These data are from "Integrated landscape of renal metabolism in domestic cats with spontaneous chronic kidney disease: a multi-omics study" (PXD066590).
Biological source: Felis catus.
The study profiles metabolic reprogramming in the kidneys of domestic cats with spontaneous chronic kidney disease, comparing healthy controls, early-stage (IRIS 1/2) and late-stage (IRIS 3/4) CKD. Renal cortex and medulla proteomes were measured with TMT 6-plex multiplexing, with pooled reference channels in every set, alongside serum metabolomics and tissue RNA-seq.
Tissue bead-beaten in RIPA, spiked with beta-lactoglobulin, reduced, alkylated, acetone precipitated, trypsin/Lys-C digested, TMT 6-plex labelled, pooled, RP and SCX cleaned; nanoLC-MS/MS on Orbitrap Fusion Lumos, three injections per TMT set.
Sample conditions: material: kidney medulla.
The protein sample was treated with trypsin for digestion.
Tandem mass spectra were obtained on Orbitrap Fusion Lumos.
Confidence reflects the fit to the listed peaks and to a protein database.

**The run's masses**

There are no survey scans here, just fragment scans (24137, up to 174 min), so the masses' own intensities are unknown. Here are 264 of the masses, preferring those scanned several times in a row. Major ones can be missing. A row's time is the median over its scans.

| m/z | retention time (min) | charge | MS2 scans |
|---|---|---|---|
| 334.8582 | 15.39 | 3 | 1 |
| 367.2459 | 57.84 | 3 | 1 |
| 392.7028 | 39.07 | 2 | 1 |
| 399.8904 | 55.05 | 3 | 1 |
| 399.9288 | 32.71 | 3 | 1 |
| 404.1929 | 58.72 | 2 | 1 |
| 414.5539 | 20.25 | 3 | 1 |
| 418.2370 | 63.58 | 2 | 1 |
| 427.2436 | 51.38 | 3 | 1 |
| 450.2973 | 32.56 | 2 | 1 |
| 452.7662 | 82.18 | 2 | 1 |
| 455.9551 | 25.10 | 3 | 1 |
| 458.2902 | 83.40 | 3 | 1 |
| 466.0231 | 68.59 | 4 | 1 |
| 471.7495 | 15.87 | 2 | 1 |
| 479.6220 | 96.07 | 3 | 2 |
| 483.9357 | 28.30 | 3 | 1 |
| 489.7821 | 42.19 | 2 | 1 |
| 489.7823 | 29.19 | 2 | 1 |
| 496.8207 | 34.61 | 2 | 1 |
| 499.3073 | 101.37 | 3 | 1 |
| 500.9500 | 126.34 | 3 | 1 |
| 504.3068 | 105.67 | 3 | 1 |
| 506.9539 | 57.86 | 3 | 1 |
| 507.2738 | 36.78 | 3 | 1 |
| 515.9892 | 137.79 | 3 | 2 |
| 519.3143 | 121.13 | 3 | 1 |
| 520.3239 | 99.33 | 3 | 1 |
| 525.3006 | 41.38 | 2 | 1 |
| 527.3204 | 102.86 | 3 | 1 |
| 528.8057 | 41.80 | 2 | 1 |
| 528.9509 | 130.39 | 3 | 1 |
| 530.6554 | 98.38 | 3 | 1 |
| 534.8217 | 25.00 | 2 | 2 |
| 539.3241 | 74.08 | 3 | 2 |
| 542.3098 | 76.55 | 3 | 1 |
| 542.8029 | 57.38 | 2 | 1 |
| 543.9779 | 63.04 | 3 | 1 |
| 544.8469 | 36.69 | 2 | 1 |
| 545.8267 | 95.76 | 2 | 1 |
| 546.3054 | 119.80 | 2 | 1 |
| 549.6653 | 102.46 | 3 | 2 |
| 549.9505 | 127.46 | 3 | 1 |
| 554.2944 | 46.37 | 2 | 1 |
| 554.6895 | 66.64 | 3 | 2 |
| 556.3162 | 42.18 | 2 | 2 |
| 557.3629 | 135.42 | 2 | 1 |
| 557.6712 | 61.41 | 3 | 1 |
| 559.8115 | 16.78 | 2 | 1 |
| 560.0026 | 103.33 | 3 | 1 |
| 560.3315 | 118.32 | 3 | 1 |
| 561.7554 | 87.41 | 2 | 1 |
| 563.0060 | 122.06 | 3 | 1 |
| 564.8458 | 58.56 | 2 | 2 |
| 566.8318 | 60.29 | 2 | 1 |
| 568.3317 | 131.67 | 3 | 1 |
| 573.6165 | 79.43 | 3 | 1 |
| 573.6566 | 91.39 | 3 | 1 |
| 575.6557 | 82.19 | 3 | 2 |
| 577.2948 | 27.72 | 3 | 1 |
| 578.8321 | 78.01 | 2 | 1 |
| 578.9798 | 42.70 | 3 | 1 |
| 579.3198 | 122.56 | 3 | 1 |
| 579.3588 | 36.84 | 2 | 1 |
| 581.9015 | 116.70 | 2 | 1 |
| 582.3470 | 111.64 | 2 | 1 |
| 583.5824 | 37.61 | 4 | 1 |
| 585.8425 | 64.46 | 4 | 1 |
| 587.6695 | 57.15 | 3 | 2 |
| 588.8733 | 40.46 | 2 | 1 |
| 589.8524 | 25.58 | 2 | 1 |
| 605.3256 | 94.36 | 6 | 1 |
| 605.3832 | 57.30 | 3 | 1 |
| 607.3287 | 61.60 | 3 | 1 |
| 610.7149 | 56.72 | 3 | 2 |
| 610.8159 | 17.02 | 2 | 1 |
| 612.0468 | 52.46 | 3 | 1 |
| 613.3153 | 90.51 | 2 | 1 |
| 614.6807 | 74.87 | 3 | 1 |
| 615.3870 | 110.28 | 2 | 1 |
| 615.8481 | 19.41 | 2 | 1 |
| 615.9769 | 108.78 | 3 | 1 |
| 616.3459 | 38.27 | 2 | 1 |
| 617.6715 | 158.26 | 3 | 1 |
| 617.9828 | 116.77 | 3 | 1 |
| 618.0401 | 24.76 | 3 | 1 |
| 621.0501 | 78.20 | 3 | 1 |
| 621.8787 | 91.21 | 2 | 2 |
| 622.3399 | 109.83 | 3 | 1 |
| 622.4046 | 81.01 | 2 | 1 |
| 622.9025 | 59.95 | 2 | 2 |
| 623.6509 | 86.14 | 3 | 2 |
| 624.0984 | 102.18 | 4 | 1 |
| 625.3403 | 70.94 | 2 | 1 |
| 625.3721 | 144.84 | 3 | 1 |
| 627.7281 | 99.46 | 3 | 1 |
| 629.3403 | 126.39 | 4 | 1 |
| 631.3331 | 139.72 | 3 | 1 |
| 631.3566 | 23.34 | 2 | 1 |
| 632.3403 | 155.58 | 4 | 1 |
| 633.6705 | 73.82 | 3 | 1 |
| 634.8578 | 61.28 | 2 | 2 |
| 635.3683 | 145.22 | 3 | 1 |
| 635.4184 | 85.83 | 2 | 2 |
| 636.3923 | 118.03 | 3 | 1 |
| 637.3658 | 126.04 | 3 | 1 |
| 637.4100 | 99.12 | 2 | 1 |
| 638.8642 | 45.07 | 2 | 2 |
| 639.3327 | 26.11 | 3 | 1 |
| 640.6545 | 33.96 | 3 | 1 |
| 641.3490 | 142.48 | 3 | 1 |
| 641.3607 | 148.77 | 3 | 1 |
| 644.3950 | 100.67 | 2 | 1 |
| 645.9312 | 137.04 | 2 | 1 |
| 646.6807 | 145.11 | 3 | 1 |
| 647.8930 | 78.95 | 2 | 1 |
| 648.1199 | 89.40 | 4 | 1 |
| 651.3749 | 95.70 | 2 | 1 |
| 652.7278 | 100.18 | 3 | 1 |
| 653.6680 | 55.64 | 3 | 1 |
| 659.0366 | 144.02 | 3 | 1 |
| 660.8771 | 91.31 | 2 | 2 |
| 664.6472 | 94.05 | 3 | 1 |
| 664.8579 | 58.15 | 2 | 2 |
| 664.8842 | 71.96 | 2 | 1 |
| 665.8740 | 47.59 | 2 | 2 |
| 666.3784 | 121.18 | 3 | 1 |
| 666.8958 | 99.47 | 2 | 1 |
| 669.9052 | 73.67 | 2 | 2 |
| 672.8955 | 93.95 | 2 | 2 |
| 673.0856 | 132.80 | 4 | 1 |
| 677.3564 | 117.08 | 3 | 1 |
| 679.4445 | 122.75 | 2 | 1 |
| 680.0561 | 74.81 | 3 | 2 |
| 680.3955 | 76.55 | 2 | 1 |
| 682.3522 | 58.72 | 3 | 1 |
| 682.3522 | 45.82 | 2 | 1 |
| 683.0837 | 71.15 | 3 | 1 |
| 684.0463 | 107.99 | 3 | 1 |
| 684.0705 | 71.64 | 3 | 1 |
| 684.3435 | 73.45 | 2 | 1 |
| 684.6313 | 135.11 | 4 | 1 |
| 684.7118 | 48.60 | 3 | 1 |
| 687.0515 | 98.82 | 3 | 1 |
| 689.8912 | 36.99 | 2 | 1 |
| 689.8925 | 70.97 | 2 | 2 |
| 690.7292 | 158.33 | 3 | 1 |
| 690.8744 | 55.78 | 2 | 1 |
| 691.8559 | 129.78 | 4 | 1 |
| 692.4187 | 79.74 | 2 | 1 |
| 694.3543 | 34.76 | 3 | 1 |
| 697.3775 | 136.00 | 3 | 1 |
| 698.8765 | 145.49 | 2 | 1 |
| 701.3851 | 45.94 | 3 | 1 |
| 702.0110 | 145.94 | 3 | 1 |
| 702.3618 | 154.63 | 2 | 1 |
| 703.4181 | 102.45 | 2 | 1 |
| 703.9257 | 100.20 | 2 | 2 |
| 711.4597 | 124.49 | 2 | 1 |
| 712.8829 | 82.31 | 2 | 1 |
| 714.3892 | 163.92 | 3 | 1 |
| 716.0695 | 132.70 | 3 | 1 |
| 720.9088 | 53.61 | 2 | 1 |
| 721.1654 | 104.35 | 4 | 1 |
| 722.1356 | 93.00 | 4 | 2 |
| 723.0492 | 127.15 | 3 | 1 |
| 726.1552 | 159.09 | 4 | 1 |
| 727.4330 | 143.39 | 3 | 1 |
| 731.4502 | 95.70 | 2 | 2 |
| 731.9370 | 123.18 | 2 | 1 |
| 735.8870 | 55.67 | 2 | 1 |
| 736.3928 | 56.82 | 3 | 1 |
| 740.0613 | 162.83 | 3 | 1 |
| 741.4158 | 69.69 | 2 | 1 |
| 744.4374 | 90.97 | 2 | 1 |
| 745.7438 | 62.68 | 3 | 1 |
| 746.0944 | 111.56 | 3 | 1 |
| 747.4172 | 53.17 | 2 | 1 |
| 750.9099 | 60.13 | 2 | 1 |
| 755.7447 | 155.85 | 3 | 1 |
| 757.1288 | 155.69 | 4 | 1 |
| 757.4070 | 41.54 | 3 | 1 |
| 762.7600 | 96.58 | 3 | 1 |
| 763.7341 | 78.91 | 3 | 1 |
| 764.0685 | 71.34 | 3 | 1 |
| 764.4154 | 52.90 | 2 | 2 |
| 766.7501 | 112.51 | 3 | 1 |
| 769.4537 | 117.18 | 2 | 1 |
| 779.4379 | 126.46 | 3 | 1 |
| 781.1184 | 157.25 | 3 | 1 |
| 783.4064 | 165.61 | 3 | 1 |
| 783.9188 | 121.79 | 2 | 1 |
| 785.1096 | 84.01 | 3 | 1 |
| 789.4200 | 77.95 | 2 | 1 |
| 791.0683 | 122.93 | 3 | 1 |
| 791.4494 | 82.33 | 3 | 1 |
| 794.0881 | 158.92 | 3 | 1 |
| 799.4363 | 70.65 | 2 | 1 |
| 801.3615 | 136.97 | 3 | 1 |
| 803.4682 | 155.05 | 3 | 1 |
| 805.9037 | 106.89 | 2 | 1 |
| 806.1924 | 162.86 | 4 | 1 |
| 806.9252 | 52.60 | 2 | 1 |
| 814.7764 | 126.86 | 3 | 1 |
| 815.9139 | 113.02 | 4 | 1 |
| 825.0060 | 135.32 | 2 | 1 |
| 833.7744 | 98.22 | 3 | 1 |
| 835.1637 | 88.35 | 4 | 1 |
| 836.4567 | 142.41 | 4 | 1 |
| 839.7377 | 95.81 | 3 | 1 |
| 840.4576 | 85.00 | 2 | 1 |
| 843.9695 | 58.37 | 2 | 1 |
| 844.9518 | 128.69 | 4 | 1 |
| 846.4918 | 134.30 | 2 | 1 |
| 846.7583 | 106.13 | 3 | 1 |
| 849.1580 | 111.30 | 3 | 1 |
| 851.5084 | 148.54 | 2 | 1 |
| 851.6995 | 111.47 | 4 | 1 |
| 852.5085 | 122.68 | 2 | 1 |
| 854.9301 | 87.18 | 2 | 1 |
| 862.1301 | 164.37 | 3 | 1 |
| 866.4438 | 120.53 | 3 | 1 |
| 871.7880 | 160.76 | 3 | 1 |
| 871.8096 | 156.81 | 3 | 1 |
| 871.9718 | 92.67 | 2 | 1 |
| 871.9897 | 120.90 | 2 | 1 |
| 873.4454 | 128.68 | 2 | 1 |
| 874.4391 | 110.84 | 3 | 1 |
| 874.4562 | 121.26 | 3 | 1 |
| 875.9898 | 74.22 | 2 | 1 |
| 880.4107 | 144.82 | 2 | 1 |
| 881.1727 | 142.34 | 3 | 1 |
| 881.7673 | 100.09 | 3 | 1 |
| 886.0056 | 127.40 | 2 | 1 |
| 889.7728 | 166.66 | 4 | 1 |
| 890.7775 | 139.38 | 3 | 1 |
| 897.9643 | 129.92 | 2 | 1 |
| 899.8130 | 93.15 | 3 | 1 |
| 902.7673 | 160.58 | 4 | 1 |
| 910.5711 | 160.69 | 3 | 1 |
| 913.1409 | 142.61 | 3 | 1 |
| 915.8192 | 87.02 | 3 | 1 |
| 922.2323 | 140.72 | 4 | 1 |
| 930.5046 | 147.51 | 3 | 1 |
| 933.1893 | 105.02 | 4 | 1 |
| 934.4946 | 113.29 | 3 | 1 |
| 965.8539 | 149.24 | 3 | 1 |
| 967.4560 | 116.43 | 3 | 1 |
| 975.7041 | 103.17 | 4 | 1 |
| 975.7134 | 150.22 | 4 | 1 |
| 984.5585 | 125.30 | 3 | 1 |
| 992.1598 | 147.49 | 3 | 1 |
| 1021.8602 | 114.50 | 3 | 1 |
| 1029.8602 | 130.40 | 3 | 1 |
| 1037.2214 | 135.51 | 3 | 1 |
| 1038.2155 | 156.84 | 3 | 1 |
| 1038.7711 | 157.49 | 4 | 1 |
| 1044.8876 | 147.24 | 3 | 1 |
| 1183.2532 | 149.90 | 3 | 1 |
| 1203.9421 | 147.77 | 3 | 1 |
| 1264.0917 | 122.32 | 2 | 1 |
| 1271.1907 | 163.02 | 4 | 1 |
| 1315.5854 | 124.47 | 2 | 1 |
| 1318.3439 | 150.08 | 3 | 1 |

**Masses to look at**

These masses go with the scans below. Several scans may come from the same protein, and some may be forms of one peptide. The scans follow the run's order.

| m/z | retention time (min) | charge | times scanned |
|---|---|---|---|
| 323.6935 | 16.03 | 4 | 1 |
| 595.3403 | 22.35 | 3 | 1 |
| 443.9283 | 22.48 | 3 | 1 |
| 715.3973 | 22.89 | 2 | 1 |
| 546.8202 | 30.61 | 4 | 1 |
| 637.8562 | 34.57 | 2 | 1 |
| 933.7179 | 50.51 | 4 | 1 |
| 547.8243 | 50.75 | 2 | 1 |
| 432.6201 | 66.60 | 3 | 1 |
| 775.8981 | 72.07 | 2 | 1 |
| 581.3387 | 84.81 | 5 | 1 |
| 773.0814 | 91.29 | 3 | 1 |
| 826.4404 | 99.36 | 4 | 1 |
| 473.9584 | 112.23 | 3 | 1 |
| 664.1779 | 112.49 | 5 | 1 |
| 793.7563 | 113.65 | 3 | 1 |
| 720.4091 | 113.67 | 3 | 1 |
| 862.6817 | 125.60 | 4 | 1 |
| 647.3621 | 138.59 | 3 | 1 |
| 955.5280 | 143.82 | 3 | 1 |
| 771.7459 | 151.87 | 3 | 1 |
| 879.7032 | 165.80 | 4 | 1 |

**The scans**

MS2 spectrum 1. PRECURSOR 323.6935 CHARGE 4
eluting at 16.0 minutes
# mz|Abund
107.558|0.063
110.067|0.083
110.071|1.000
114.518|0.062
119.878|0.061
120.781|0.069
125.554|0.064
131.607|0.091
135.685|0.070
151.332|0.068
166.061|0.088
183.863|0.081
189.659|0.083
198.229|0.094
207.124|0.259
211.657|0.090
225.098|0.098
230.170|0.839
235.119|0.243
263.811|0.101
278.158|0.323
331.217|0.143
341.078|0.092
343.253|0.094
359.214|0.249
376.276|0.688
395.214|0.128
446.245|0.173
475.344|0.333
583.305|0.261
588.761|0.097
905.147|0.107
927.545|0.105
Ions assigned:
| m/z | ion |
|---|---|
| 376.276 | y1 +K[TMT6plex] |
| 475.344 | y2 +V |
| 359.214 | b1 +[TMT6plex]-E |
| 446.245 | b2 +S |
| 583.305 | b3 +H |
| 331.217 | a1 |
| 207.124 | internal HP-CO |
| 225.098 | internal SH |
| 235.119 | internal HP |
| 110.071 | imm. H |
| 230.170 | whole tag |
ID: [TMT6plex]-ESHPHVK[TMT6plex]
Certainty: 98%
Protein: Perilipin (PLIN3, A0ABI8AS21)

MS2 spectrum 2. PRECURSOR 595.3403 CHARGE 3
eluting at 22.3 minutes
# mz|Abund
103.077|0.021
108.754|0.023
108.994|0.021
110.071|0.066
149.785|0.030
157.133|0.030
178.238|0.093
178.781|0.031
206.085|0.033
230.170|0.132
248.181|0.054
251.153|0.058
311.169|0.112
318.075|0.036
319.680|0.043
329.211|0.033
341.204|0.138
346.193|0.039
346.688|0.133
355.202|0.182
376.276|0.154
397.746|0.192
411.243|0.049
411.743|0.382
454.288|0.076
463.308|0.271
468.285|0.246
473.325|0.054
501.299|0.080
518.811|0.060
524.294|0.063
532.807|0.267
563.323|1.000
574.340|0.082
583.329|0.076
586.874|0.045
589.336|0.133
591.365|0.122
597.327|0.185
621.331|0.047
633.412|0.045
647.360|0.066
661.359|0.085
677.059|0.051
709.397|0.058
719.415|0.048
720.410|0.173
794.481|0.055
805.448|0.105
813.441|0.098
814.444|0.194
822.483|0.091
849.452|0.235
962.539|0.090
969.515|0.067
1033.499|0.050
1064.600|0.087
Ions assigned:
| m/z | ion |
|---|---|
| 376.276 | y1 +K[TMT6plex] |
| 463.308 | y2 +S |
| 591.365 | y3 +Q |
| 720.410 | y4 +E |
| 849.452 | y5 +E |
| 962.539 | y6 +L |
| 501.299 | b2 +[TMT6plex]-RD |
| 251.153 | b2++ |
| 319.680 | b3++ +H |
| 709.397 | b4 +A |
| 355.202 | b4++ |
| 822.483 | b5 +L |
| 411.743 | b5++ |
| 468.285 | b6++ +L |
| 1064.600 | b7 +E |
| 532.807 | b7++ |
| 597.327 | b8++ +E |
| 661.359 | b9++ +Q |
| 574.340 | y3-NH3 |
| 621.331 | b3-NH3 |
| 311.169 | b3-NH3++ |
| 346.193 | b4-H2O++ |
| 346.688 | b4-NH3++ |
| 805.448 | b5-NH3 |
| 524.294 | b7-NH3++ |
| 794.481 | a5 |
| 589.336 | prec-H2O+++ |
| 110.071 | imm. H |
| 230.170 | whole tag |
ID: [TMT6plex]-RDHALLEEQSK[TMT6plex]
Certainty: 99%
Protein: Actinin alpha 4 (ACTN4, A0ABI8AA22)

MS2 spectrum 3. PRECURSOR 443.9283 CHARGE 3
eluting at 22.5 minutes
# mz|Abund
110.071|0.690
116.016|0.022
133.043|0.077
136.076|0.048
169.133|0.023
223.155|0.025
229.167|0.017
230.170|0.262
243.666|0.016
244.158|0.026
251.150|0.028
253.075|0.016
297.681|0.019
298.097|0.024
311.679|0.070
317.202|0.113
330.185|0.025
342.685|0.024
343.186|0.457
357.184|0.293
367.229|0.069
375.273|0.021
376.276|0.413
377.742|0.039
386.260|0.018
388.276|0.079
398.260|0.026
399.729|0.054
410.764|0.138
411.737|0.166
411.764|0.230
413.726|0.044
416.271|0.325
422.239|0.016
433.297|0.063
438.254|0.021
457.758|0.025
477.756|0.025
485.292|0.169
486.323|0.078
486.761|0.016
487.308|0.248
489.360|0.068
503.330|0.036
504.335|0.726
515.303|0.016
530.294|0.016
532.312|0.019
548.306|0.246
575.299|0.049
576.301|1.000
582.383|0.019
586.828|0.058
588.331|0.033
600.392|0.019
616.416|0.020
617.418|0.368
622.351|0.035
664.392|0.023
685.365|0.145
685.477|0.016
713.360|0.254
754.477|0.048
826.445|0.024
Ions assigned:
| m/z | ion |
|---|---|
| 376.276 | y1 +K[TMT6plex] |
| 504.335 | y2 +Q |
| 617.418 | y3 +L |
| 754.477 | y4 +H |
| 377.742 | y4++ |
| 457.758 | y5++ +C[Carbamidomethyl] |
| 317.202 | b1 +[TMT6plex]-S |
| 416.271 | b2 +V |
| 576.301 | b3 +C[Carbamidomethyl] |
| 713.360 | b4 +H |
| 357.184 | b4++ |
| 826.445 | b5 +L |
| 413.726 | b5++ |
| 477.756 | b6++ +Q |
| 486.323 | y2-H2O |
| 487.308 | y2-NH3 |
| 244.158 | y2-NH3++ |
| 600.392 | y3-NH3 |
| 398.260 | b2-H2O |
| 388.276 | a2 |
| 548.306 | a3 |
| 685.365 | a4 |
| 438.254 | prec-NH3+++ |
| 223.155 | internal HL-CO |
| 251.150 | internal HL |
| 298.097 | internal C[Carbamidomethyl]H |
| 110.071 | imm. H |
| 133.043 | imm. C(cam) |
| 230.170 | whole tag |
ID: [TMT6plex]-SVC[Carbamidomethyl]HLQK[TMT6plex]
Certainty: 99%
Protein: Annexin (ANXA2, A0ABI8A2I2)

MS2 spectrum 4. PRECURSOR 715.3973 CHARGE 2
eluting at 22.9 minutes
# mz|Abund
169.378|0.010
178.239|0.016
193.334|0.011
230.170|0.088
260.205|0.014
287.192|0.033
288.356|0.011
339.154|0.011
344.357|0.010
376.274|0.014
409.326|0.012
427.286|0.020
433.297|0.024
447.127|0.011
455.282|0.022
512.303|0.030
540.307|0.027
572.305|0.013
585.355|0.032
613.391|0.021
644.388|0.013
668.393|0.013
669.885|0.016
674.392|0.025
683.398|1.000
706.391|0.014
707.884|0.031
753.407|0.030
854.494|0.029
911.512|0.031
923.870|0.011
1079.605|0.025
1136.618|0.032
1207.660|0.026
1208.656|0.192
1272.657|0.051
Ions assigned:
| m/z | ion |
|---|---|
| 376.274 | y1 +K[TMT6plex] |
| 433.297 | y2 +G |
| 572.305 | y10++ |
| 287.192 | b1 +[TMT6plex]-G |
| 455.282 | b3 +PA |
| 512.303 | b4 +G |
| 753.407 | b7 +PSG |
| 613.391 | y4-CH4SO |
| 854.494 | y7-CH4SO |
| 911.512 | y8-CH4SO |
| 1079.605 | y10-CH4SO |
| 540.307 | y10-CH4SO++ |
| 427.286 | a3 |
| 683.398 | prec-CH4SO++ |
| 706.391 | prec-H2O++ |
| 230.170 | whole tag |
ID: [TMT6plex]-GPAGPSGPM[Oxidation]GK[TMT6plex]
Certainty: 90%
Protein: Fibrillar collagen NC1 domain-containing protein (COL1A2, A0ABI7WFR3)

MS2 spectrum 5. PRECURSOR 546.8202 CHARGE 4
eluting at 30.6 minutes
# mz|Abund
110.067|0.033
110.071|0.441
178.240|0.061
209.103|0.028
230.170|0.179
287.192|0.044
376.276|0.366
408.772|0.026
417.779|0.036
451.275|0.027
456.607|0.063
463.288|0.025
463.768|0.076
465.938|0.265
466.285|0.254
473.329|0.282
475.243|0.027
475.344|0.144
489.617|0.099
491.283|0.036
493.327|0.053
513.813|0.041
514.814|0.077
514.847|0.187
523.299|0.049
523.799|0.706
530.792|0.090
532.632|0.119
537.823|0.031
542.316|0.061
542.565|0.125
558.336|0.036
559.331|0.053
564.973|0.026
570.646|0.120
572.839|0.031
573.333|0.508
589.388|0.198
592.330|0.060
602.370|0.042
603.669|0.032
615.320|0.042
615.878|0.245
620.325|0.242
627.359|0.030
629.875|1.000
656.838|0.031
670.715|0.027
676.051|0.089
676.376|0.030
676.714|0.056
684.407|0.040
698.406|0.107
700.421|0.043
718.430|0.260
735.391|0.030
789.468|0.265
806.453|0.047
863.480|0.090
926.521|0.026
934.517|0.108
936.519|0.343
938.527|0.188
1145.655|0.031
Ions assigned:
| m/z | ion |
|---|---|
| 376.276 | y1 +K[TMT6plex] |
| 475.344 | y2 +V |
| 589.388 | y3 +N |
| 718.430 | y4 +E |
| 789.468 | y5 +A |
| 926.521 | y6 +H |
| 463.768 | y6++ |
| 627.359 | y9++ +DVL |
| 408.772 | b3++ +[TMT6plex]-K[TMT6plex]TQ |
| 466.285 | b4++ +N[Deamidated] |
| 523.799 | b5++ +D |
| 1145.655 | b6 +V |
| 573.333 | b6++ |
| 629.875 | b7++ +L |
| 698.406 | b8++ +H |
| 465.938 | b8+++ |
| 489.617 | b9+++ +A |
| 532.632 | b10+++ +E |
| 570.646 | b11+++ +N |
| 603.669 | b12+++ +V |
| 700.421 | y4-H2O |
| 542.316 | prec-H2O++++ |
| 542.565 | prec-NH3++++ |
| 209.103 | internal HA |
| 110.071 | imm. H |
| 230.170 | whole tag |
ID: [TMT6plex]-K[TMT6plex]TQN[Deamidated]DVLHAENVK[TMT6plex]
Certainty: 98%
Protein: FERM domain-containing protein (RDX, A0ABI7XKC6)

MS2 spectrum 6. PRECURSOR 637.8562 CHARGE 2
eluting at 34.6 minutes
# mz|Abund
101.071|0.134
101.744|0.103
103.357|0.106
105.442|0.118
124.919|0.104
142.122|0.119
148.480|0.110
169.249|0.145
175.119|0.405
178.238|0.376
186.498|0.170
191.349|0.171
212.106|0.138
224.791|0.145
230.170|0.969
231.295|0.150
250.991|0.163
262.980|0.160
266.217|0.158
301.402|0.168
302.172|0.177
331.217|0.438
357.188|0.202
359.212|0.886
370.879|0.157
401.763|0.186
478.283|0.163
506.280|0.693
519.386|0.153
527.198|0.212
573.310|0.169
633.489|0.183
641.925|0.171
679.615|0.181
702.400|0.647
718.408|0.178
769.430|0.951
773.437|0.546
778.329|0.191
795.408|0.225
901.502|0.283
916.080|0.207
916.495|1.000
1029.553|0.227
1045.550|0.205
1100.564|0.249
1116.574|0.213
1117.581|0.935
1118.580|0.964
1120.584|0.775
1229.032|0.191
Ions assigned:
| m/z | ion |
|---|---|
| 175.119 | y1 +R |
| 573.310 | y5 |
| 769.430 | y7 +PV |
| 916.495 | y8 +F |
| 359.212 | b1 +[TMT6plex]-E |
| 506.280 | b2 +F |
| 702.400 | b4 +PV |
| 773.437 | b5 +A |
| 901.502 | b6 +Q |
| 1029.553 | b7 +Q |
| 357.188 | y3-NH3 |
| 331.217 | a1 |
| 478.283 | a2 |
| 101.071 | imm. Q |
| 230.170 | whole tag |
ID: [TMT6plex]-EFPVAQQAR
Certainty: 99%
Protein: Apolipoprotein C-III (APOC3, A0ABI7YC48)

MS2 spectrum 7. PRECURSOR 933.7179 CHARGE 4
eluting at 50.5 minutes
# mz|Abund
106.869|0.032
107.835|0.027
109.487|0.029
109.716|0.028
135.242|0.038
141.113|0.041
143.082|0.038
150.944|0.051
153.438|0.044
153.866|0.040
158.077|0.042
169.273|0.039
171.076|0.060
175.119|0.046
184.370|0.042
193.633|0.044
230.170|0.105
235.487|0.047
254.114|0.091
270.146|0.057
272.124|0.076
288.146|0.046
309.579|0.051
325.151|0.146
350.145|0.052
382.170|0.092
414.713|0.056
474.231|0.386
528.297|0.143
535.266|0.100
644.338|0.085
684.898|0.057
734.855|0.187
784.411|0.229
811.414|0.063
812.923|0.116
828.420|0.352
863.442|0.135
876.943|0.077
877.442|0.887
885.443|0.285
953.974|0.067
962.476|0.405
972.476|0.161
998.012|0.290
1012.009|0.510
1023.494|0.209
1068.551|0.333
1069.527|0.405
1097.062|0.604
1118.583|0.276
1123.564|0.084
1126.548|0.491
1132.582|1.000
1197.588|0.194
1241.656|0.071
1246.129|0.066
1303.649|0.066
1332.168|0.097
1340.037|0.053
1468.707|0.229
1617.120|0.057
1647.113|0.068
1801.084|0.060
Ions assigned:
| m/z | ion |
|---|---|
| 175.119 | y1 +R |
| 474.231 | y4 +P[Oxidation]GE |
| 644.338 | y6 +GL |
| 828.420 | y8 +PS |
| 414.713 | y8++ |
| 885.443 | y9 +G |
| 972.476 | y10 +S |
| 1069.527 | y11 +P |
| 535.266 | y11++ |
| 1126.548 | y12 +G |
| 1197.588 | y13 +A |
| 1468.707 | y16 +P[Oxidation]GT |
| 734.855 | y16++ |
| 528.297 | b4 |
| 811.414 | b7 +P[Oxidation]P[Oxidation]G |
| 784.411 | b12++ |
| 812.923 | b13++ +G |
| 877.442 | b14++ +E |
| 962.476 | b16++ +P[Oxidation]G |
| 1012.009 | b17++ +V |
| 1068.551 | b18++ +L |
| 1097.062 | b19++ +G |
| 1132.582 | b20++ +A |
| 1303.649 | b24++ |
| 1332.168 | b25++ +G |
| 143.082 | internal GP[Oxidation]-CO |
| 171.076 | internal GP[Oxidation] |
| 254.114 | internal P[Oxidation]GT-H2O |
| 270.146 | internal P[Oxidation]GV |
| 272.124 | internal P[Oxidation]GT |
| 230.170 | whole tag |
ID: [TMT6plex]-GPSGP[Oxidation]P[Oxidation]GP[Oxidation]DGNK[TMT6plex]GEP[Oxidation]GVLGAP[Oxidation]GTAGPSGPSGLP[Oxidation]GER
Certainty: 70%
Protein: Fibrillar collagen NC1 domain-containing protein (COL1A2, A0ABI7WFR3), if the peptide is right

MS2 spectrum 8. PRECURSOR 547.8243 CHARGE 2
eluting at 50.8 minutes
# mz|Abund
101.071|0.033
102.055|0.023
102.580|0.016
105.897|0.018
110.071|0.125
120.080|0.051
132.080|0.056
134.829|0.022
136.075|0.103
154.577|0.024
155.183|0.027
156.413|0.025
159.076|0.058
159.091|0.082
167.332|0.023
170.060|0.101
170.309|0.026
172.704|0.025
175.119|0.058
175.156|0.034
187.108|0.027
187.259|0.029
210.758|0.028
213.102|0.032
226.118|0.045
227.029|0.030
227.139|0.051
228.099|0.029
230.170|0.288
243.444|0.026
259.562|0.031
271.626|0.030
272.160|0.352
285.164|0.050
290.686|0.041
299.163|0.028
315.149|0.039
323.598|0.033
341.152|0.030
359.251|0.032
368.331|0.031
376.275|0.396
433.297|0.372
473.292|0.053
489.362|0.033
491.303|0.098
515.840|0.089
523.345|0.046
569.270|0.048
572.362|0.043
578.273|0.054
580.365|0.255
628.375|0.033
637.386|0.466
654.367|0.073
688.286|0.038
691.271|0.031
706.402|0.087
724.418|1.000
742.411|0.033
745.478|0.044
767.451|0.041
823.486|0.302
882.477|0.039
Ions assigned: -
ID: no reliable match

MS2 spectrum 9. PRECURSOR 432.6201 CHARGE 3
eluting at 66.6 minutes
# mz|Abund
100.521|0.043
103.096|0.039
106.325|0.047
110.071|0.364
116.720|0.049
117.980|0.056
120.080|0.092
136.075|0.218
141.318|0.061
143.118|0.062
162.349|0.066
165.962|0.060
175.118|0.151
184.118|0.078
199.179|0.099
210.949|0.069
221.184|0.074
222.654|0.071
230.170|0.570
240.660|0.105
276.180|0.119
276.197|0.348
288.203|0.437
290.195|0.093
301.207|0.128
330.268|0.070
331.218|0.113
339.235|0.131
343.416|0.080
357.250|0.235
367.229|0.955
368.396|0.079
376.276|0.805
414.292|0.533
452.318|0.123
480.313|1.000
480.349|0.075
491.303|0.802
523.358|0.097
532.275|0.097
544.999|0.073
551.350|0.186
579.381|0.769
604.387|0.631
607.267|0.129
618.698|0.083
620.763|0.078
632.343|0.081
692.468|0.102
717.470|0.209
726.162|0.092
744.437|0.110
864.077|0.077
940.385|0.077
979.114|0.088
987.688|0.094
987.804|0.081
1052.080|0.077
Ions assigned:
| m/z | ion |
|---|---|
| 376.276 | y1 +K[TMT6plex] |
| 491.303 | y2 +D |
| 604.387 | y3 +L |
| 717.470 | y4 +L |
| 367.229 | b1 +[TMT6plex]-H |
| 184.118 | b1++ |
| 480.313 | b2 +L |
| 240.660 | b2++ |
| 579.381 | b3 +V |
| 290.195 | b3++ |
| 692.468 | b4 +L |
| 339.235 | a1 |
| 452.318 | a2 |
| 110.071 | imm. H |
| 230.170 | whole tag |
ID: [TMT6plex]-HLVLLDK[TMT6plex]
Certainty: 99%
Protein: Lysosomal alpha-mannosidase (MAN2B1, O46432)

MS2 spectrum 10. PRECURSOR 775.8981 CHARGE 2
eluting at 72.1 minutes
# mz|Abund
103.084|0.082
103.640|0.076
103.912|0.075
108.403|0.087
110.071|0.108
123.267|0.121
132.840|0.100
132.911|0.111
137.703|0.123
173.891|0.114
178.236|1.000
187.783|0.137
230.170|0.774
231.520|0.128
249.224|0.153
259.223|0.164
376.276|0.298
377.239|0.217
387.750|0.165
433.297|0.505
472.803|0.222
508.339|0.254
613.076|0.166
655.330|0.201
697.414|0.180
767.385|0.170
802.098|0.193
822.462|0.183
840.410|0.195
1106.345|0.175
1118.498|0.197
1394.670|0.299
Ions assigned:
| m/z | ion |
|---|---|
| 376.276 | y1 +K[TMT6plex] |
| 433.297 | y2 +G |
| 377.239 | b1 +[TMT6plex]-F |
| 655.330 | b3 +YD |
| 840.410 | b5 +AN |
| 1118.498 | b7 +YD |
| 767.385 | prec-NH3++ |
| 230.170 | whole tag |
ID: [TMT6plex]-FYDANYDGK[TMT6plex]
Certainty: 99%
Protein: Microtubule associated protein RP/EB family member 2 (MAPRE2, A0ABI7XK63)

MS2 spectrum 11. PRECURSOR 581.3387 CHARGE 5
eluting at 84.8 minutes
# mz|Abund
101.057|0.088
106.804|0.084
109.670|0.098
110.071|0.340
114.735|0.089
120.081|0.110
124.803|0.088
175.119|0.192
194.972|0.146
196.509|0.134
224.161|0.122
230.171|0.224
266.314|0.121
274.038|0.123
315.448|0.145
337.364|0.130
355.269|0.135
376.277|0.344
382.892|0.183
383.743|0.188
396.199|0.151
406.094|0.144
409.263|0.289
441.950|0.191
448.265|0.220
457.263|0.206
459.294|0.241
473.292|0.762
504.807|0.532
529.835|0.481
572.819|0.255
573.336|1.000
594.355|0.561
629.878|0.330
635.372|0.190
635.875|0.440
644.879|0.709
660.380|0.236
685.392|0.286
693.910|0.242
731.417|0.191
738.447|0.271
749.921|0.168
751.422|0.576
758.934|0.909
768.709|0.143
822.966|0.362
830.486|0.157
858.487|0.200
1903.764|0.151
Ions assigned:
| m/z | ion |
|---|---|
| 175.119 | y1 +R |
| 383.743 | y4++ +YAK[TMT6plex] |
| 448.265 | y5++ +E |
| 504.807 | y6++ +L |
| 573.336 | y7++ +H |
| 629.878 | y8++ +L |
| 693.910 | y9++ +Q |
| 751.422 | y10++ +D |
| 858.487 | y12++ +TI |
| 409.263 | b3++ +[TMT6plex]-TEK[TMT6plex] |
| 473.292 | b4++ +Q |
| 529.835 | b5++ +L |
| 594.355 | b6++ +E |
| 644.879 | b7++ +T |
| 758.934 | b9++ +ID |
| 822.966 | b10++ +Q |
| 685.392 | y9-NH3++ |
| 635.875 | b7-H2O++ |
| 457.263 | internal LETI |
| 110.071 | imm. H |
| 230.171 | whole tag |
ID: [TMT6plex]-TEK[TMT6plex]QLETIDQLHLEYAK[TMT6plex]R
Certainty: 99%
Protein: Actinin alpha 4 (ACTN4, A0ABI8AA22)

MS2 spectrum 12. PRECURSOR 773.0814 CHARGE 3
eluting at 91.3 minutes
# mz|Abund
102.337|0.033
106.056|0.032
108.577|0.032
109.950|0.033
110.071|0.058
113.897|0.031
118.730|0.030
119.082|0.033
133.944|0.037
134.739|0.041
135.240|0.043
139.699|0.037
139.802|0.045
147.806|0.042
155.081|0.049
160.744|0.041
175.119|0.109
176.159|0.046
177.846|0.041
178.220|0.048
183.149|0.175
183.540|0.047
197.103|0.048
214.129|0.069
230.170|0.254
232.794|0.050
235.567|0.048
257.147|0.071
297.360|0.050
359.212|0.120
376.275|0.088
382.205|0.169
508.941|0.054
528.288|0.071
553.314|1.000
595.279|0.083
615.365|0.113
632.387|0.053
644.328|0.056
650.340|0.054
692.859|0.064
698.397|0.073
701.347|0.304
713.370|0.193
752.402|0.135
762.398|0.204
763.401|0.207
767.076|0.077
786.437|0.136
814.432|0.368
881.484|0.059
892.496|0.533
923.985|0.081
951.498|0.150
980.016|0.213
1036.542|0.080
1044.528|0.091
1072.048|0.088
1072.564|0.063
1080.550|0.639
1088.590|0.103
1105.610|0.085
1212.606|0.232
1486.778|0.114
Ions assigned:
| m/z | ion |
|---|---|
| 175.119 | y1 +R |
| 528.288 | y6 |
| 892.496 | y10 |
| 1105.610 | y12 +GR |
| 553.314 | y12++ |
| 752.402 | y16++ |
| 951.498 | y20++ |
| 980.016 | y21++ +G |
| 359.212 | b1 +[TMT6plex]-E |
| 644.328 | b4 +GPM |
| 701.347 | b5 +G |
| 814.432 | b6 +L |
| 1212.606 | b10 |
| 713.370 | b12++ +GR |
| 923.985 | b17++ |
| 1036.542 | b20++ +PAG |
| 1088.590 | y12-NH3 |
| 1486.778 | y16-NH3 |
| 786.437 | a6 |
| 767.076 | prec-H2O+++ |
| 155.081 | internal GP |
| 214.129 | internal GR |
| 230.170 | whole tag |
ID: [TMT6plex]-EGPMGLP[Oxidation]GIDGRPGPIGPAGAR
Certainty: 99%
Protein: Fibrillar collagen NC1 domain-containing protein (COL1A2, A0ABI7WFR3)

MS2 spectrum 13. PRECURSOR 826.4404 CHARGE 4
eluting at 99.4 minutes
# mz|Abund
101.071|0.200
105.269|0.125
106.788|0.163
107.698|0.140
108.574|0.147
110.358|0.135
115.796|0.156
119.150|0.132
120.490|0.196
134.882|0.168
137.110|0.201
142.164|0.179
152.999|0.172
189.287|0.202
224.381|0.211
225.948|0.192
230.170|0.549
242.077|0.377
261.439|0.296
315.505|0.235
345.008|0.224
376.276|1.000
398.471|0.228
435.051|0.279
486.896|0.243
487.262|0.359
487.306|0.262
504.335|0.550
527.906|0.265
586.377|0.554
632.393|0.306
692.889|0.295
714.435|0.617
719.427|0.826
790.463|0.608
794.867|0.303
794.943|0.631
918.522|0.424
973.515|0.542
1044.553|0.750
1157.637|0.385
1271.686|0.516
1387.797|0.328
Ions assigned:
| m/z | ion |
|---|---|
| 376.276 | y1 +K[TMT6plex] |
| 504.335 | y2 +Q |
| 632.393 | y3 +Q |
| 719.427 | y4 +S |
| 790.463 | y5 +A |
| 918.522 | y6 +Q |
| 586.377 | b4 |
| 714.435 | b5 +Q |
| 973.515 | b8 +GSD |
| 1044.553 | b9 +A |
| 1157.637 | b10 +L |
| 1271.686 | b11 +N |
| 487.306 | y2-NH3 |
| 101.071 | imm. Q |
| 230.170 | whole tag |
ID: [TMT6plex]-VSGLQGSDALNIQQNQTSGGSLQASQQK[TMT6plex]
Certainty: 90%
Protein: C2H2-type domain-containing protein (SP1, A0ABI8A383)

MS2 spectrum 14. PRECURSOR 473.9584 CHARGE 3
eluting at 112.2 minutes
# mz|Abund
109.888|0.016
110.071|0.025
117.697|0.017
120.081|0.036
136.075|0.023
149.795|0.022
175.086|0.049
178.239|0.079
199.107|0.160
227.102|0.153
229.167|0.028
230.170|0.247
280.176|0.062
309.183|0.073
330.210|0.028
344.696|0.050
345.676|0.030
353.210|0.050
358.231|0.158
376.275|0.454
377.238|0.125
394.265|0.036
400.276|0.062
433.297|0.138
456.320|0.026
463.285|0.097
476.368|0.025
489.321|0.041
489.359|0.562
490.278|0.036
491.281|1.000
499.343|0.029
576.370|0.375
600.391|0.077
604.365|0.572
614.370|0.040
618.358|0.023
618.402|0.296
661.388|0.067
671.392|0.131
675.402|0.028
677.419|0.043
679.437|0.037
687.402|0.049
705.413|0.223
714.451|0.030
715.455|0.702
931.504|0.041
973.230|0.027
Ions assigned:
| m/z | ion |
|---|---|
| 376.275 | y1 +K[TMT6plex] |
| 489.359 | y2 +I |
| 618.402 | y3 +E |
| 715.455 | y4 +P |
| 358.231 | y4++ |
| 377.238 | b1 +[TMT6plex]-F |
| 491.281 | b2 +N |
| 604.365 | b3 +I |
| 705.413 | b4 +T |
| 931.504 | b6 +PE |
| 600.391 | y3-H2O |
| 687.402 | b4-H2O |
| 463.285 | a2 |
| 576.370 | a3 |
| 677.419 | a4 |
| 199.107 | internal TP |
| 227.102 | internal PE |
| 120.081 | imm. F |
| 230.170 | whole tag |
ID: [TMT6plex]-FNITPEIK[TMT6plex]
Certainty: 99%
Protein: Choline/carnitine acyltransferase domain-containing protein (CRAT, A0ABI7XV32)

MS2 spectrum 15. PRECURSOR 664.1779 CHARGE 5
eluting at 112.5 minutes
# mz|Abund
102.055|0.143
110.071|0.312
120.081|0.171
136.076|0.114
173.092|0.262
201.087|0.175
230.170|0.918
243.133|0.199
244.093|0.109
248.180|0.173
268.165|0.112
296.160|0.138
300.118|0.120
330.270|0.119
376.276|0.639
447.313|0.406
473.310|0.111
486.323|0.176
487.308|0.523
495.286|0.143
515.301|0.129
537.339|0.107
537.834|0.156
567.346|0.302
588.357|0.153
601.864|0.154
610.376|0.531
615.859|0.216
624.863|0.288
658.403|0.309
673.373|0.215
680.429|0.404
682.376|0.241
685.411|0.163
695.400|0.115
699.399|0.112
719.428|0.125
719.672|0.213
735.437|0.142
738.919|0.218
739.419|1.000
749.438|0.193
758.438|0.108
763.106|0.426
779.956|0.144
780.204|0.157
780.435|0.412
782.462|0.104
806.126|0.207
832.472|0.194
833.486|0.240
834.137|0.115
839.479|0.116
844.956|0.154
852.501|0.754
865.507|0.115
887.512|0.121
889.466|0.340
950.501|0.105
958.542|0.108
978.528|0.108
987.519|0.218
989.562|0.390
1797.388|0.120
Ions assigned:
| m/z | ion |
|---|---|
| 376.276 | y1 +K[TMT6plex] |
| 447.313 | y2 +A |
| 610.376 | y3 +Y |
| 739.419 | y4 +E |
| 852.501 | y5 +L |
| 989.562 | y6 +H |
| 495.286 | y6++ |
| 615.859 | y8++ +QL |
| 673.373 | y9++ +D |
| 780.435 | y11++ +TI |
| 844.956 | y12++ +E |
| 763.106 | y15+++ +K[TMT6plex]QL |
| 806.126 | y16+++ +E |
| 201.087 | b2 +EA |
| 758.438 | b9++ |
| 296.160 | b3-H2O |
| 782.462 | b5-H2O |
| 685.411 | b8-H2O++ |
| 749.438 | b9-H2O++ |
| 102.055 | a1 |
| 173.092 | a2 |
| 243.133 | internal LE |
| 244.093 | internal DQ |
| 486.323 | internal K[TMT6plex]Q |
| 487.308 | internal EK[TMT6plex] |
| 588.357 | internal EK[TMT6plex]T |
| 110.071 | imm. H |
| 136.076 | imm. Y |
| 230.170 | whole tag |
ID: EALEK[TMT6plex]TEK[TMT6plex]QLETIDQLHLEYAK[TMT6plex]
Certainty: 99%
Protein: Actinin alpha 4 (ACTN4, A0ABI8AA22)

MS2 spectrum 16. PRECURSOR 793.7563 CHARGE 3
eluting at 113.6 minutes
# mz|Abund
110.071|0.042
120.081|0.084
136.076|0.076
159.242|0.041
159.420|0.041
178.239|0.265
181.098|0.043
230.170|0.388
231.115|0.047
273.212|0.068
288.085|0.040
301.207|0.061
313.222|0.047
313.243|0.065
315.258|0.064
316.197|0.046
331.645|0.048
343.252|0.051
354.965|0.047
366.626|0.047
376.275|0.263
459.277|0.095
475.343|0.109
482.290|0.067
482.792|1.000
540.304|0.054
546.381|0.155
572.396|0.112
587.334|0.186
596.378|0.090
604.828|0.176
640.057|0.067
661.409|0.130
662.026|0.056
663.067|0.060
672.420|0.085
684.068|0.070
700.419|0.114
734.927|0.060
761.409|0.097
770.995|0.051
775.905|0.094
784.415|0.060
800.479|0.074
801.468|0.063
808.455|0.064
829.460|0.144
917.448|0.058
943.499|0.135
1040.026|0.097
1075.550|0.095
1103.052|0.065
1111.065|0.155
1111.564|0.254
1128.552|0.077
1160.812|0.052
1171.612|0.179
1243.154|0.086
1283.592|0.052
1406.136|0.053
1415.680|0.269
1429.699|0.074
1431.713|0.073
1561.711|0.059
Ions assigned:
| m/z | ion |
|---|---|
| 376.275 | y1 +K[TMT6plex] |
| 546.381 | y3 +GL |
| 661.409 | y4 +D |
| 482.792 | y6++ +FR |
| 540.304 | y7++ +D |
| 604.828 | y8++ +E |
| 775.905 | y11++ +NID |
| 1040.026 | y16++ |
| 301.207 | b1 +[TMT6plex]-A |
| 459.277 | b3 +GT |
| 587.334 | b4 +Q |
| 700.419 | b5 +I |
| 829.460 | b6 +E |
| 943.499 | b7 +N |
| 1171.612 | b9 +ID |
| 1415.680 | b11 +ED |
| 917.448 | b14++ +FRD |
| 800.479 | y5-NH3 |
| 273.212 | a1 |
| 672.420 | a5 |
| 801.468 | a6 |
| 120.081 | imm. F |
| 230.170 | whole tag |
ID: [TMT6plex]-AGTQIENIDEDFRDGLK[TMT6plex]
Certainty: 99%
Protein: Actinin alpha 4 (ACTN4, A0ABI8AA22)

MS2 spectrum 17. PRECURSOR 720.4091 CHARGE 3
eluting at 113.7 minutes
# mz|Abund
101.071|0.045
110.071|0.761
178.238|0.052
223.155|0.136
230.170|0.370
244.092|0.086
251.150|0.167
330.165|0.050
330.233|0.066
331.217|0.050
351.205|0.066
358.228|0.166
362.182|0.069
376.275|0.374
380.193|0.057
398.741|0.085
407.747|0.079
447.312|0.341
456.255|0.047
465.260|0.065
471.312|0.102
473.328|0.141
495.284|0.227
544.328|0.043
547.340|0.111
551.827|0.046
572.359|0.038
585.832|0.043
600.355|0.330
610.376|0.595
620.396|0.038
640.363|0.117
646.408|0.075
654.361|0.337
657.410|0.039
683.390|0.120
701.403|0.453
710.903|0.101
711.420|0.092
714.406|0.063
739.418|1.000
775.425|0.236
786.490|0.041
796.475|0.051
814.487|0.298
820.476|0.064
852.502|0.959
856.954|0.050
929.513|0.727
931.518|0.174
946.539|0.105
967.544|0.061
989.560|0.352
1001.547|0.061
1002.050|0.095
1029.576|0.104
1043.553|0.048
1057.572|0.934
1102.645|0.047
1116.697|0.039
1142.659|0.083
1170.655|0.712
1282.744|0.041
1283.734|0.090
Relative to scan 15, this peptide measures about 1157.65 Da lighter. Shared peaks include that scan's y1, y2, y3, y4, y5, y6 and y6++.
Ions assigned:
| m/z | ion |
|---|---|
| 376.275 | y1 +K[TMT6plex] |
| 447.312 | y2 +A |
| 610.376 | y3 +Y |
| 739.418 | y4 +E |
| 852.502 | y5 +L |
| 989.560 | y6 +H |
| 495.284 | y6++ |
| 1102.645 | y7 +L |
| 551.827 | y7++ |
| 358.228 | b1 +[TMT6plex]-Q |
| 471.312 | b2 +L |
| 600.355 | b3 +E |
| 701.403 | b4 +T |
| 814.487 | b5 +I |
| 929.513 | b6 +D |
| 1057.572 | b7 +Q |
| 1170.655 | b8 +L |
| 654.361 | b9++ +H |
| 710.903 | b10++ +L |
| 775.425 | b11++ +E |
| 856.954 | b12++ +Y |
| 683.390 | b4-H2O |
| 796.475 | b5-H2O |
| 330.233 | a1 |
| 572.359 | a3 |
| 786.490 | a5 |
| 1029.576 | a7 |
| 1142.659 | a8 |
| 714.406 | prec-H2O+++ |
| 223.155 | internal LH-CO |
| 244.092 | internal DQ |
| 251.150 | internal LH |
| 330.165 | internal TID |
| 362.182 | internal HLE-H2O |
| 380.193 | internal HLE |
| 101.071 | imm. Q |
| 110.071 | imm. H |
| 230.170 | whole tag |
ID: [TMT6plex]-QLETIDQLHLEYAK[TMT6plex]
Certainty: 99%
Protein: Actinin alpha 4 (ACTN4, A0ABI8AA22)

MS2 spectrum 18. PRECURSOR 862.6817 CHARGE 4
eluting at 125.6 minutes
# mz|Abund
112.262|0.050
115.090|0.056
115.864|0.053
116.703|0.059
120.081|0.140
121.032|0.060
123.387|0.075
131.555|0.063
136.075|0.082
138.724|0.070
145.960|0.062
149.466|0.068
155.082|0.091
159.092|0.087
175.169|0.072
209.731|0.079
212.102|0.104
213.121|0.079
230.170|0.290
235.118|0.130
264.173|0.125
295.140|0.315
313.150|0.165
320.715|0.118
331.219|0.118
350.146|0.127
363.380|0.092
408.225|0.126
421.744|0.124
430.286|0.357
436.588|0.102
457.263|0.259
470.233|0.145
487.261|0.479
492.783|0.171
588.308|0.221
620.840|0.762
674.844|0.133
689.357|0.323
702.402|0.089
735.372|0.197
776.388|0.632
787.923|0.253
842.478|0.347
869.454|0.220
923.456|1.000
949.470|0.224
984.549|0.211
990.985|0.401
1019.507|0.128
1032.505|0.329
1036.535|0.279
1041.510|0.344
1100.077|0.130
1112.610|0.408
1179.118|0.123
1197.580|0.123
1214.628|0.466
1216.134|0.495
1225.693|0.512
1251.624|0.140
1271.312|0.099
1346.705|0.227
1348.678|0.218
Ions assigned:
| m/z | ion |
|---|---|
| 487.261 | y5 |
| 588.308 | y6 +T |
| 689.357 | y7 +T |
| 776.388 | y8 +S |
| 923.456 | y9 +F |
| 1036.535 | y10 +L |
| 1251.624 | y13 +GGT |
| 1348.678 | y14 +P |
| 674.844 | y14++ |
| 331.219 | b1 +[TMT6plex]-T |
| 430.286 | b2 +V |
| 842.478 | b6 |
| 984.549 | b8 +AA |
| 1112.610 | b9 +Q |
| 1225.693 | b10 +L |
| 787.923 | b13++ +PHD |
| 869.454 | b14++ +Y |
| 949.470 | b15++ +C[Carbamidomethyl] |
| 470.233 | y5-NH3 |
| 1019.507 | y10-NH3 |
| 990.985 | b16-H2O++ |
| 1041.510 | b17-H2O++ |
| 1197.580 | b21-H2O++ |
| 155.082 | internal PG |
| 212.102 | internal PGG |
| 235.118 | internal PH |
| 313.150 | internal TPGG |
| 350.146 | internal PHD |
| 120.081 | imm. F |
| 136.075 | imm. Y |
| 230.170 | whole tag |
ID: [TMT6plex]-TVPISDAAQLPHDYC[Carbamidomethyl]TTPGGTLFSTTPGGTR
Certainty: 99%
Protein: Eukaryotic translation initiation factor 4E binding protein 2 (EIF4EBP2, A0ABI7YXI2)

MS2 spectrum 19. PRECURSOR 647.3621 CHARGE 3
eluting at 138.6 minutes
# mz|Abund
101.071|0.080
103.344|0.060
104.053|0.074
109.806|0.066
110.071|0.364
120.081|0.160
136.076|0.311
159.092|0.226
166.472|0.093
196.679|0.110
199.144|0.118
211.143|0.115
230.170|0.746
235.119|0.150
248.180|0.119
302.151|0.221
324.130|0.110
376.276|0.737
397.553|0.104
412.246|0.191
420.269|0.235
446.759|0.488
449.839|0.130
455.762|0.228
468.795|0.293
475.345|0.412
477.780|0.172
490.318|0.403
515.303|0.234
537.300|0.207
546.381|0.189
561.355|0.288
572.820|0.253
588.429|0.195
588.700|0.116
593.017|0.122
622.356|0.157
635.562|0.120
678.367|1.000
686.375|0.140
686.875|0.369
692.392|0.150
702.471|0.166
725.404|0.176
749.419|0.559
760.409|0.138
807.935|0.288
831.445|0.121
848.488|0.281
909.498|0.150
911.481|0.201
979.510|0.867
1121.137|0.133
Ions assigned:
| m/z | ion |
|---|---|
| 376.276 | y1 +K[TMT6plex] |
| 490.318 | y2 +N |
| 561.355 | y3 +A |
| 692.392 | y4 +M |
| 749.419 | y5 +G |
| 848.488 | y6 +V |
| 515.303 | b3 +[TMT6plex]-GEV |
| 678.367 | b4 +Y |
| 979.510 | b7 +PFG |
| 302.151 | internal PFG |
| 104.053 | imm. M |
| 120.081 | imm. F |
| 136.076 | imm. Y |
| 230.170 | whole tag |
ID: [TMT6plex]-GEVYPFGIVGMANK[TMT6plex]
Certainty: 99%
Protein: Cold shock domain containing E1 (CSDE1, A0ABI7YGP8)

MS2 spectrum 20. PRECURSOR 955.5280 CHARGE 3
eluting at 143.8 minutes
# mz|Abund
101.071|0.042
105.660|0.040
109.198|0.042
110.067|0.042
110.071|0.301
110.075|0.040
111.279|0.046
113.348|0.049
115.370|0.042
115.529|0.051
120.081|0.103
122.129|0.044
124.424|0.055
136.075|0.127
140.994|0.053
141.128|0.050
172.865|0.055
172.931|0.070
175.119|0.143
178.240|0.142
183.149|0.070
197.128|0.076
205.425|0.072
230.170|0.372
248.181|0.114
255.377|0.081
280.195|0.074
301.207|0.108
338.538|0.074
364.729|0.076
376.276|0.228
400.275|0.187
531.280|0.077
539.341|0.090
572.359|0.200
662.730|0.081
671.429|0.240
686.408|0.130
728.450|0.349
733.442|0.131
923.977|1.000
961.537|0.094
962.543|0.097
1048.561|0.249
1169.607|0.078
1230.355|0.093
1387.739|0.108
Ions assigned:
| m/z | ion |
|---|---|
| 376.276 | y1 +K[TMT6plex] |
| 539.341 | y2 +Y |
| 686.408 | y3 +F |
| 961.537 | y5 +FQ |
| 1048.561 | y6 +S |
| 301.207 | b1 +[TMT6plex]-A |
| 400.275 | b2 +V |
| 572.359 | b4 +AT |
| 671.429 | b5 +V |
| 728.450 | b6 +G |
| 101.071 | imm. Q |
| 110.071 | imm. H |
| 120.081 | imm. F |
| 136.075 | imm. Y |
| 230.170 | whole tag |
| 962.543 | y5 isotope |
ID: [TMT6plex]-AVATVGPISVAIDAGHQSFQFYK[TMT6plex]
Certainty: 90%
Protein: Cathepsin L1 (LOC101086605, A0ABI7WP54)

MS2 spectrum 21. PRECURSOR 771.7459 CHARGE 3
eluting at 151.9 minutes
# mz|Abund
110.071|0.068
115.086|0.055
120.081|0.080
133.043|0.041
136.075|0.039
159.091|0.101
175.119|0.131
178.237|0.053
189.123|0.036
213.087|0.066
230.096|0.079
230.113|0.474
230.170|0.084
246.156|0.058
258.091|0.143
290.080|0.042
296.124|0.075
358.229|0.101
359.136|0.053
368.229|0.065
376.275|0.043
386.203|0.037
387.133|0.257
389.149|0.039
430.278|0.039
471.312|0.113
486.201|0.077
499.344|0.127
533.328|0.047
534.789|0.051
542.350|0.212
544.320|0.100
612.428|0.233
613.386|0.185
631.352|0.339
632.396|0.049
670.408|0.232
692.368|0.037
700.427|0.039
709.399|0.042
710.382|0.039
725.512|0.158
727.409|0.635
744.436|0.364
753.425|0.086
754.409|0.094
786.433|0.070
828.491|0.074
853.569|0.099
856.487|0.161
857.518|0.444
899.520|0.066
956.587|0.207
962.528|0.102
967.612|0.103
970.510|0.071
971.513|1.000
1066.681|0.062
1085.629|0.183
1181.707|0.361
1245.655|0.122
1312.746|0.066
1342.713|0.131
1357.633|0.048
Ions assigned:
| m/z | ion |
|---|---|
| 175.119 | y1 +R |
| 246.156 | y2 +A |
| 430.278 | y4 +AL |
| 544.320 | y5 +N |
| 631.352 | y6 +S |
| 744.436 | y7 +L |
| 857.518 | y8 +L |
| 956.587 | y9 +V |
| 1085.629 | y10 +E |
| 1245.655 | y11 +C[Carbamidomethyl] |
| 1342.713 | y12 +P |
| 358.229 | b1 +[TMT6plex]-Q |
| 471.312 | b2 +L |
| 542.350 | b3 +A |
| 613.386 | b4 +A |
| 670.408 | b5 +G |
| 856.487 | b6 +W |
| 971.513 | b7 +D |
| 1357.633 | b10 +PC[Carbamidomethyl]E |
| 727.409 | y7-NH3 |
| 828.491 | a6 |
| 213.087 | internal DP |
| 230.096 | internal PC[Carbamidomethyl]-CO |
| 258.091 | internal PC[Carbamidomethyl] |
| 290.080 | internal C[Carbamidomethyl]E |
| 359.136 | internal GWD |
| 386.203 | internal LSNA |
| 387.133 | internal PC[Carbamidomethyl]E |
| 389.149 | internal C[Carbamidomethyl]EV |
| 486.201 | internal PC[Carbamidomethyl]EV |
| 133.043 | imm. C(cam) |
| 159.091 | imm. W |
| 230.170 | whole tag |
ID: [TMT6plex]-QLAAGWDPC[Carbamidomethyl]EVLLSNALAR
Certainty: 99%
Protein: Lysosomal alpha-mannosidase (MAN2B1, O46432)

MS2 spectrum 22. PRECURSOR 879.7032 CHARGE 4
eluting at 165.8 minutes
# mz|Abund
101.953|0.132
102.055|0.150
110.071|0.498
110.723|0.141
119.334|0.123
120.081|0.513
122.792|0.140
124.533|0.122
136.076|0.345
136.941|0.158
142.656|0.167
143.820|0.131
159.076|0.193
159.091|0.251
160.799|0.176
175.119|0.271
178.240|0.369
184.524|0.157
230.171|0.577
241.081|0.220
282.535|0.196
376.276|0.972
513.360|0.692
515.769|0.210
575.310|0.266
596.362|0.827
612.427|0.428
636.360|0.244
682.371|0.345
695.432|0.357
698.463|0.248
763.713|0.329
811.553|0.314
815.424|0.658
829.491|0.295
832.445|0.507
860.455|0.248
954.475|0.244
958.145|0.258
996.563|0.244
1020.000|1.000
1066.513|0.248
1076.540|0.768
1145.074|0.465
Ions assigned:
| m/z | ion |
|---|---|
| 175.119 | y1 +R |
| 829.491 | y6 |
| 832.445 | y13++ |
| 954.475 | y15++ +ED |
| 1020.000 | y16++ +M |
| 1076.540 | y17++ +L |
| 1145.074 | y18++ +H |
| 763.713 | y18+++ |
| 513.360 | b3 +[TMT6plex]-VLA |
| 612.427 | b4 +V |
| 159.076 | internal AS |
| 102.055 | imm. E |
| 110.071 | imm. H |
| 136.076 | imm. Y |
| 159.091 | imm. W |
| 230.171 | whole tag |
ID: [TMT6plex]-VLAVNQENEHLMEDYERLASDLLEWIR at M+1
Certainty: 90%
Protein: Actinin alpha 4 (ACTN4, A0ABI8AA22)

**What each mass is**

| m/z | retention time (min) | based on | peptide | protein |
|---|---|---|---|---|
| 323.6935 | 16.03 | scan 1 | [TMT6plex]-ESHPHVK[TMT6plex] | PLIN3 |
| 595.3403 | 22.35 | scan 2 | [TMT6plex]-RDHALLEEQSK[TMT6plex] | ACTN4 |
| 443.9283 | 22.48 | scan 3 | [TMT6plex]-SVC[Carbamidomethyl]HLQK[TMT6plex] | ANXA2 |
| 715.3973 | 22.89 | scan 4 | [TMT6plex]-GPAGPSGPM[Oxidation]GK[TMT6plex] | COL1A2 |
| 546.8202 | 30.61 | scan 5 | [TMT6plex]-K[TMT6plex]TQN[Deamidated]DVLHAENVK[TMT6plex] | RDX |
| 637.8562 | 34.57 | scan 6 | [TMT6plex]-EFPVAQQAR | APOC3 |
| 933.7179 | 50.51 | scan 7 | [TMT6plex]-GPSGP[Oxidation]P[Oxidation]GP[Oxidation]DGNK[TMT6plex]GEP[Oxidation]GVLGAP[Oxidation]GTAGPSGPSGLP[Oxidation]GER (uncertain) | COL1A2, if the peptide is right |
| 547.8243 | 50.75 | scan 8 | not assigned | - |
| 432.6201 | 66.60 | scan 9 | [TMT6plex]-HLVLLDK[TMT6plex] | MAN2B1 |
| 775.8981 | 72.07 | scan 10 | [TMT6plex]-FYDANYDGK[TMT6plex] | MAPRE2 |
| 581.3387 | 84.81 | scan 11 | [TMT6plex]-TEK[TMT6plex]QLETIDQLHLEYAK[TMT6plex]R | ACTN4 |
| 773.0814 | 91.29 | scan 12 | [TMT6plex]-EGPMGLP[Oxidation]GIDGRPGPIGPAGAR | COL1A2 |
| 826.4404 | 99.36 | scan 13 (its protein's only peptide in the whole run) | [TMT6plex]-VSGLQGSDALNIQQNQTSGGSLQASQQK[TMT6plex] | SP1 (rests on one peptide) |
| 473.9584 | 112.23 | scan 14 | [TMT6plex]-FNITPEIK[TMT6plex] | CRAT |
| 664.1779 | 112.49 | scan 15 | EALEK[TMT6plex]TEK[TMT6plex]QLETIDQLHLEYAK[TMT6plex] | ACTN4 |
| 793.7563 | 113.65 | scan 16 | [TMT6plex]-AGTQIENIDEDFRDGLK[TMT6plex] | ACTN4 |
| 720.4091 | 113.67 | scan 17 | [TMT6plex]-QLETIDQLHLEYAK[TMT6plex] | ACTN4 |
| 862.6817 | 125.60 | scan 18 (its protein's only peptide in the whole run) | [TMT6plex]-TVPISDAAQLPHDYC[Carbamidomethyl]TTPGGTLFSTTPGGTR | EIF4EBP2 (rests on one peptide) |
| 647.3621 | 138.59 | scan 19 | [TMT6plex]-GEVYPFGIVGMANK[TMT6plex] | CSDE1 |
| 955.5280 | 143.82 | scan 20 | [TMT6plex]-AVATVGPISVAIDAGHQSFQFYK[TMT6plex] | Cathepsin L1 (A0ABI7WP54) |
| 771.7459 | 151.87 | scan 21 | [TMT6plex]-QLAAGWDPC[Carbamidomethyl]EVLLSNALAR | MAN2B1 |
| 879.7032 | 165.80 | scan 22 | [TMT6plex]-VLAVNQENEHLMEDYERLASDLLEWIR at M+1 | ACTN4 |

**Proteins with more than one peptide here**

- Scans 2, 11, 15, 16, 17 and 22: 6 peptides of Actinin alpha 4 (ACTN4, A0ABI8AA22). These scans cover residues 180-196, 397-423, 627-649 and 746-756 of its 1078 residues.
- Scans 4 and 12: 2 peptides of Fibrillar collagen NC1 domain-containing protein (COL1A2, A0ABI7WFR3). These scans cover residues 466-487 and 1055-1065 of its 1367 residues. Scan 7 may belong here too.
- Scans 9 and 21: 2 peptides of Lysosomal alpha-mannosidase (MAN2B1, O46432). These scans cover residues 466-484 and 840-846 of its 1007 residues.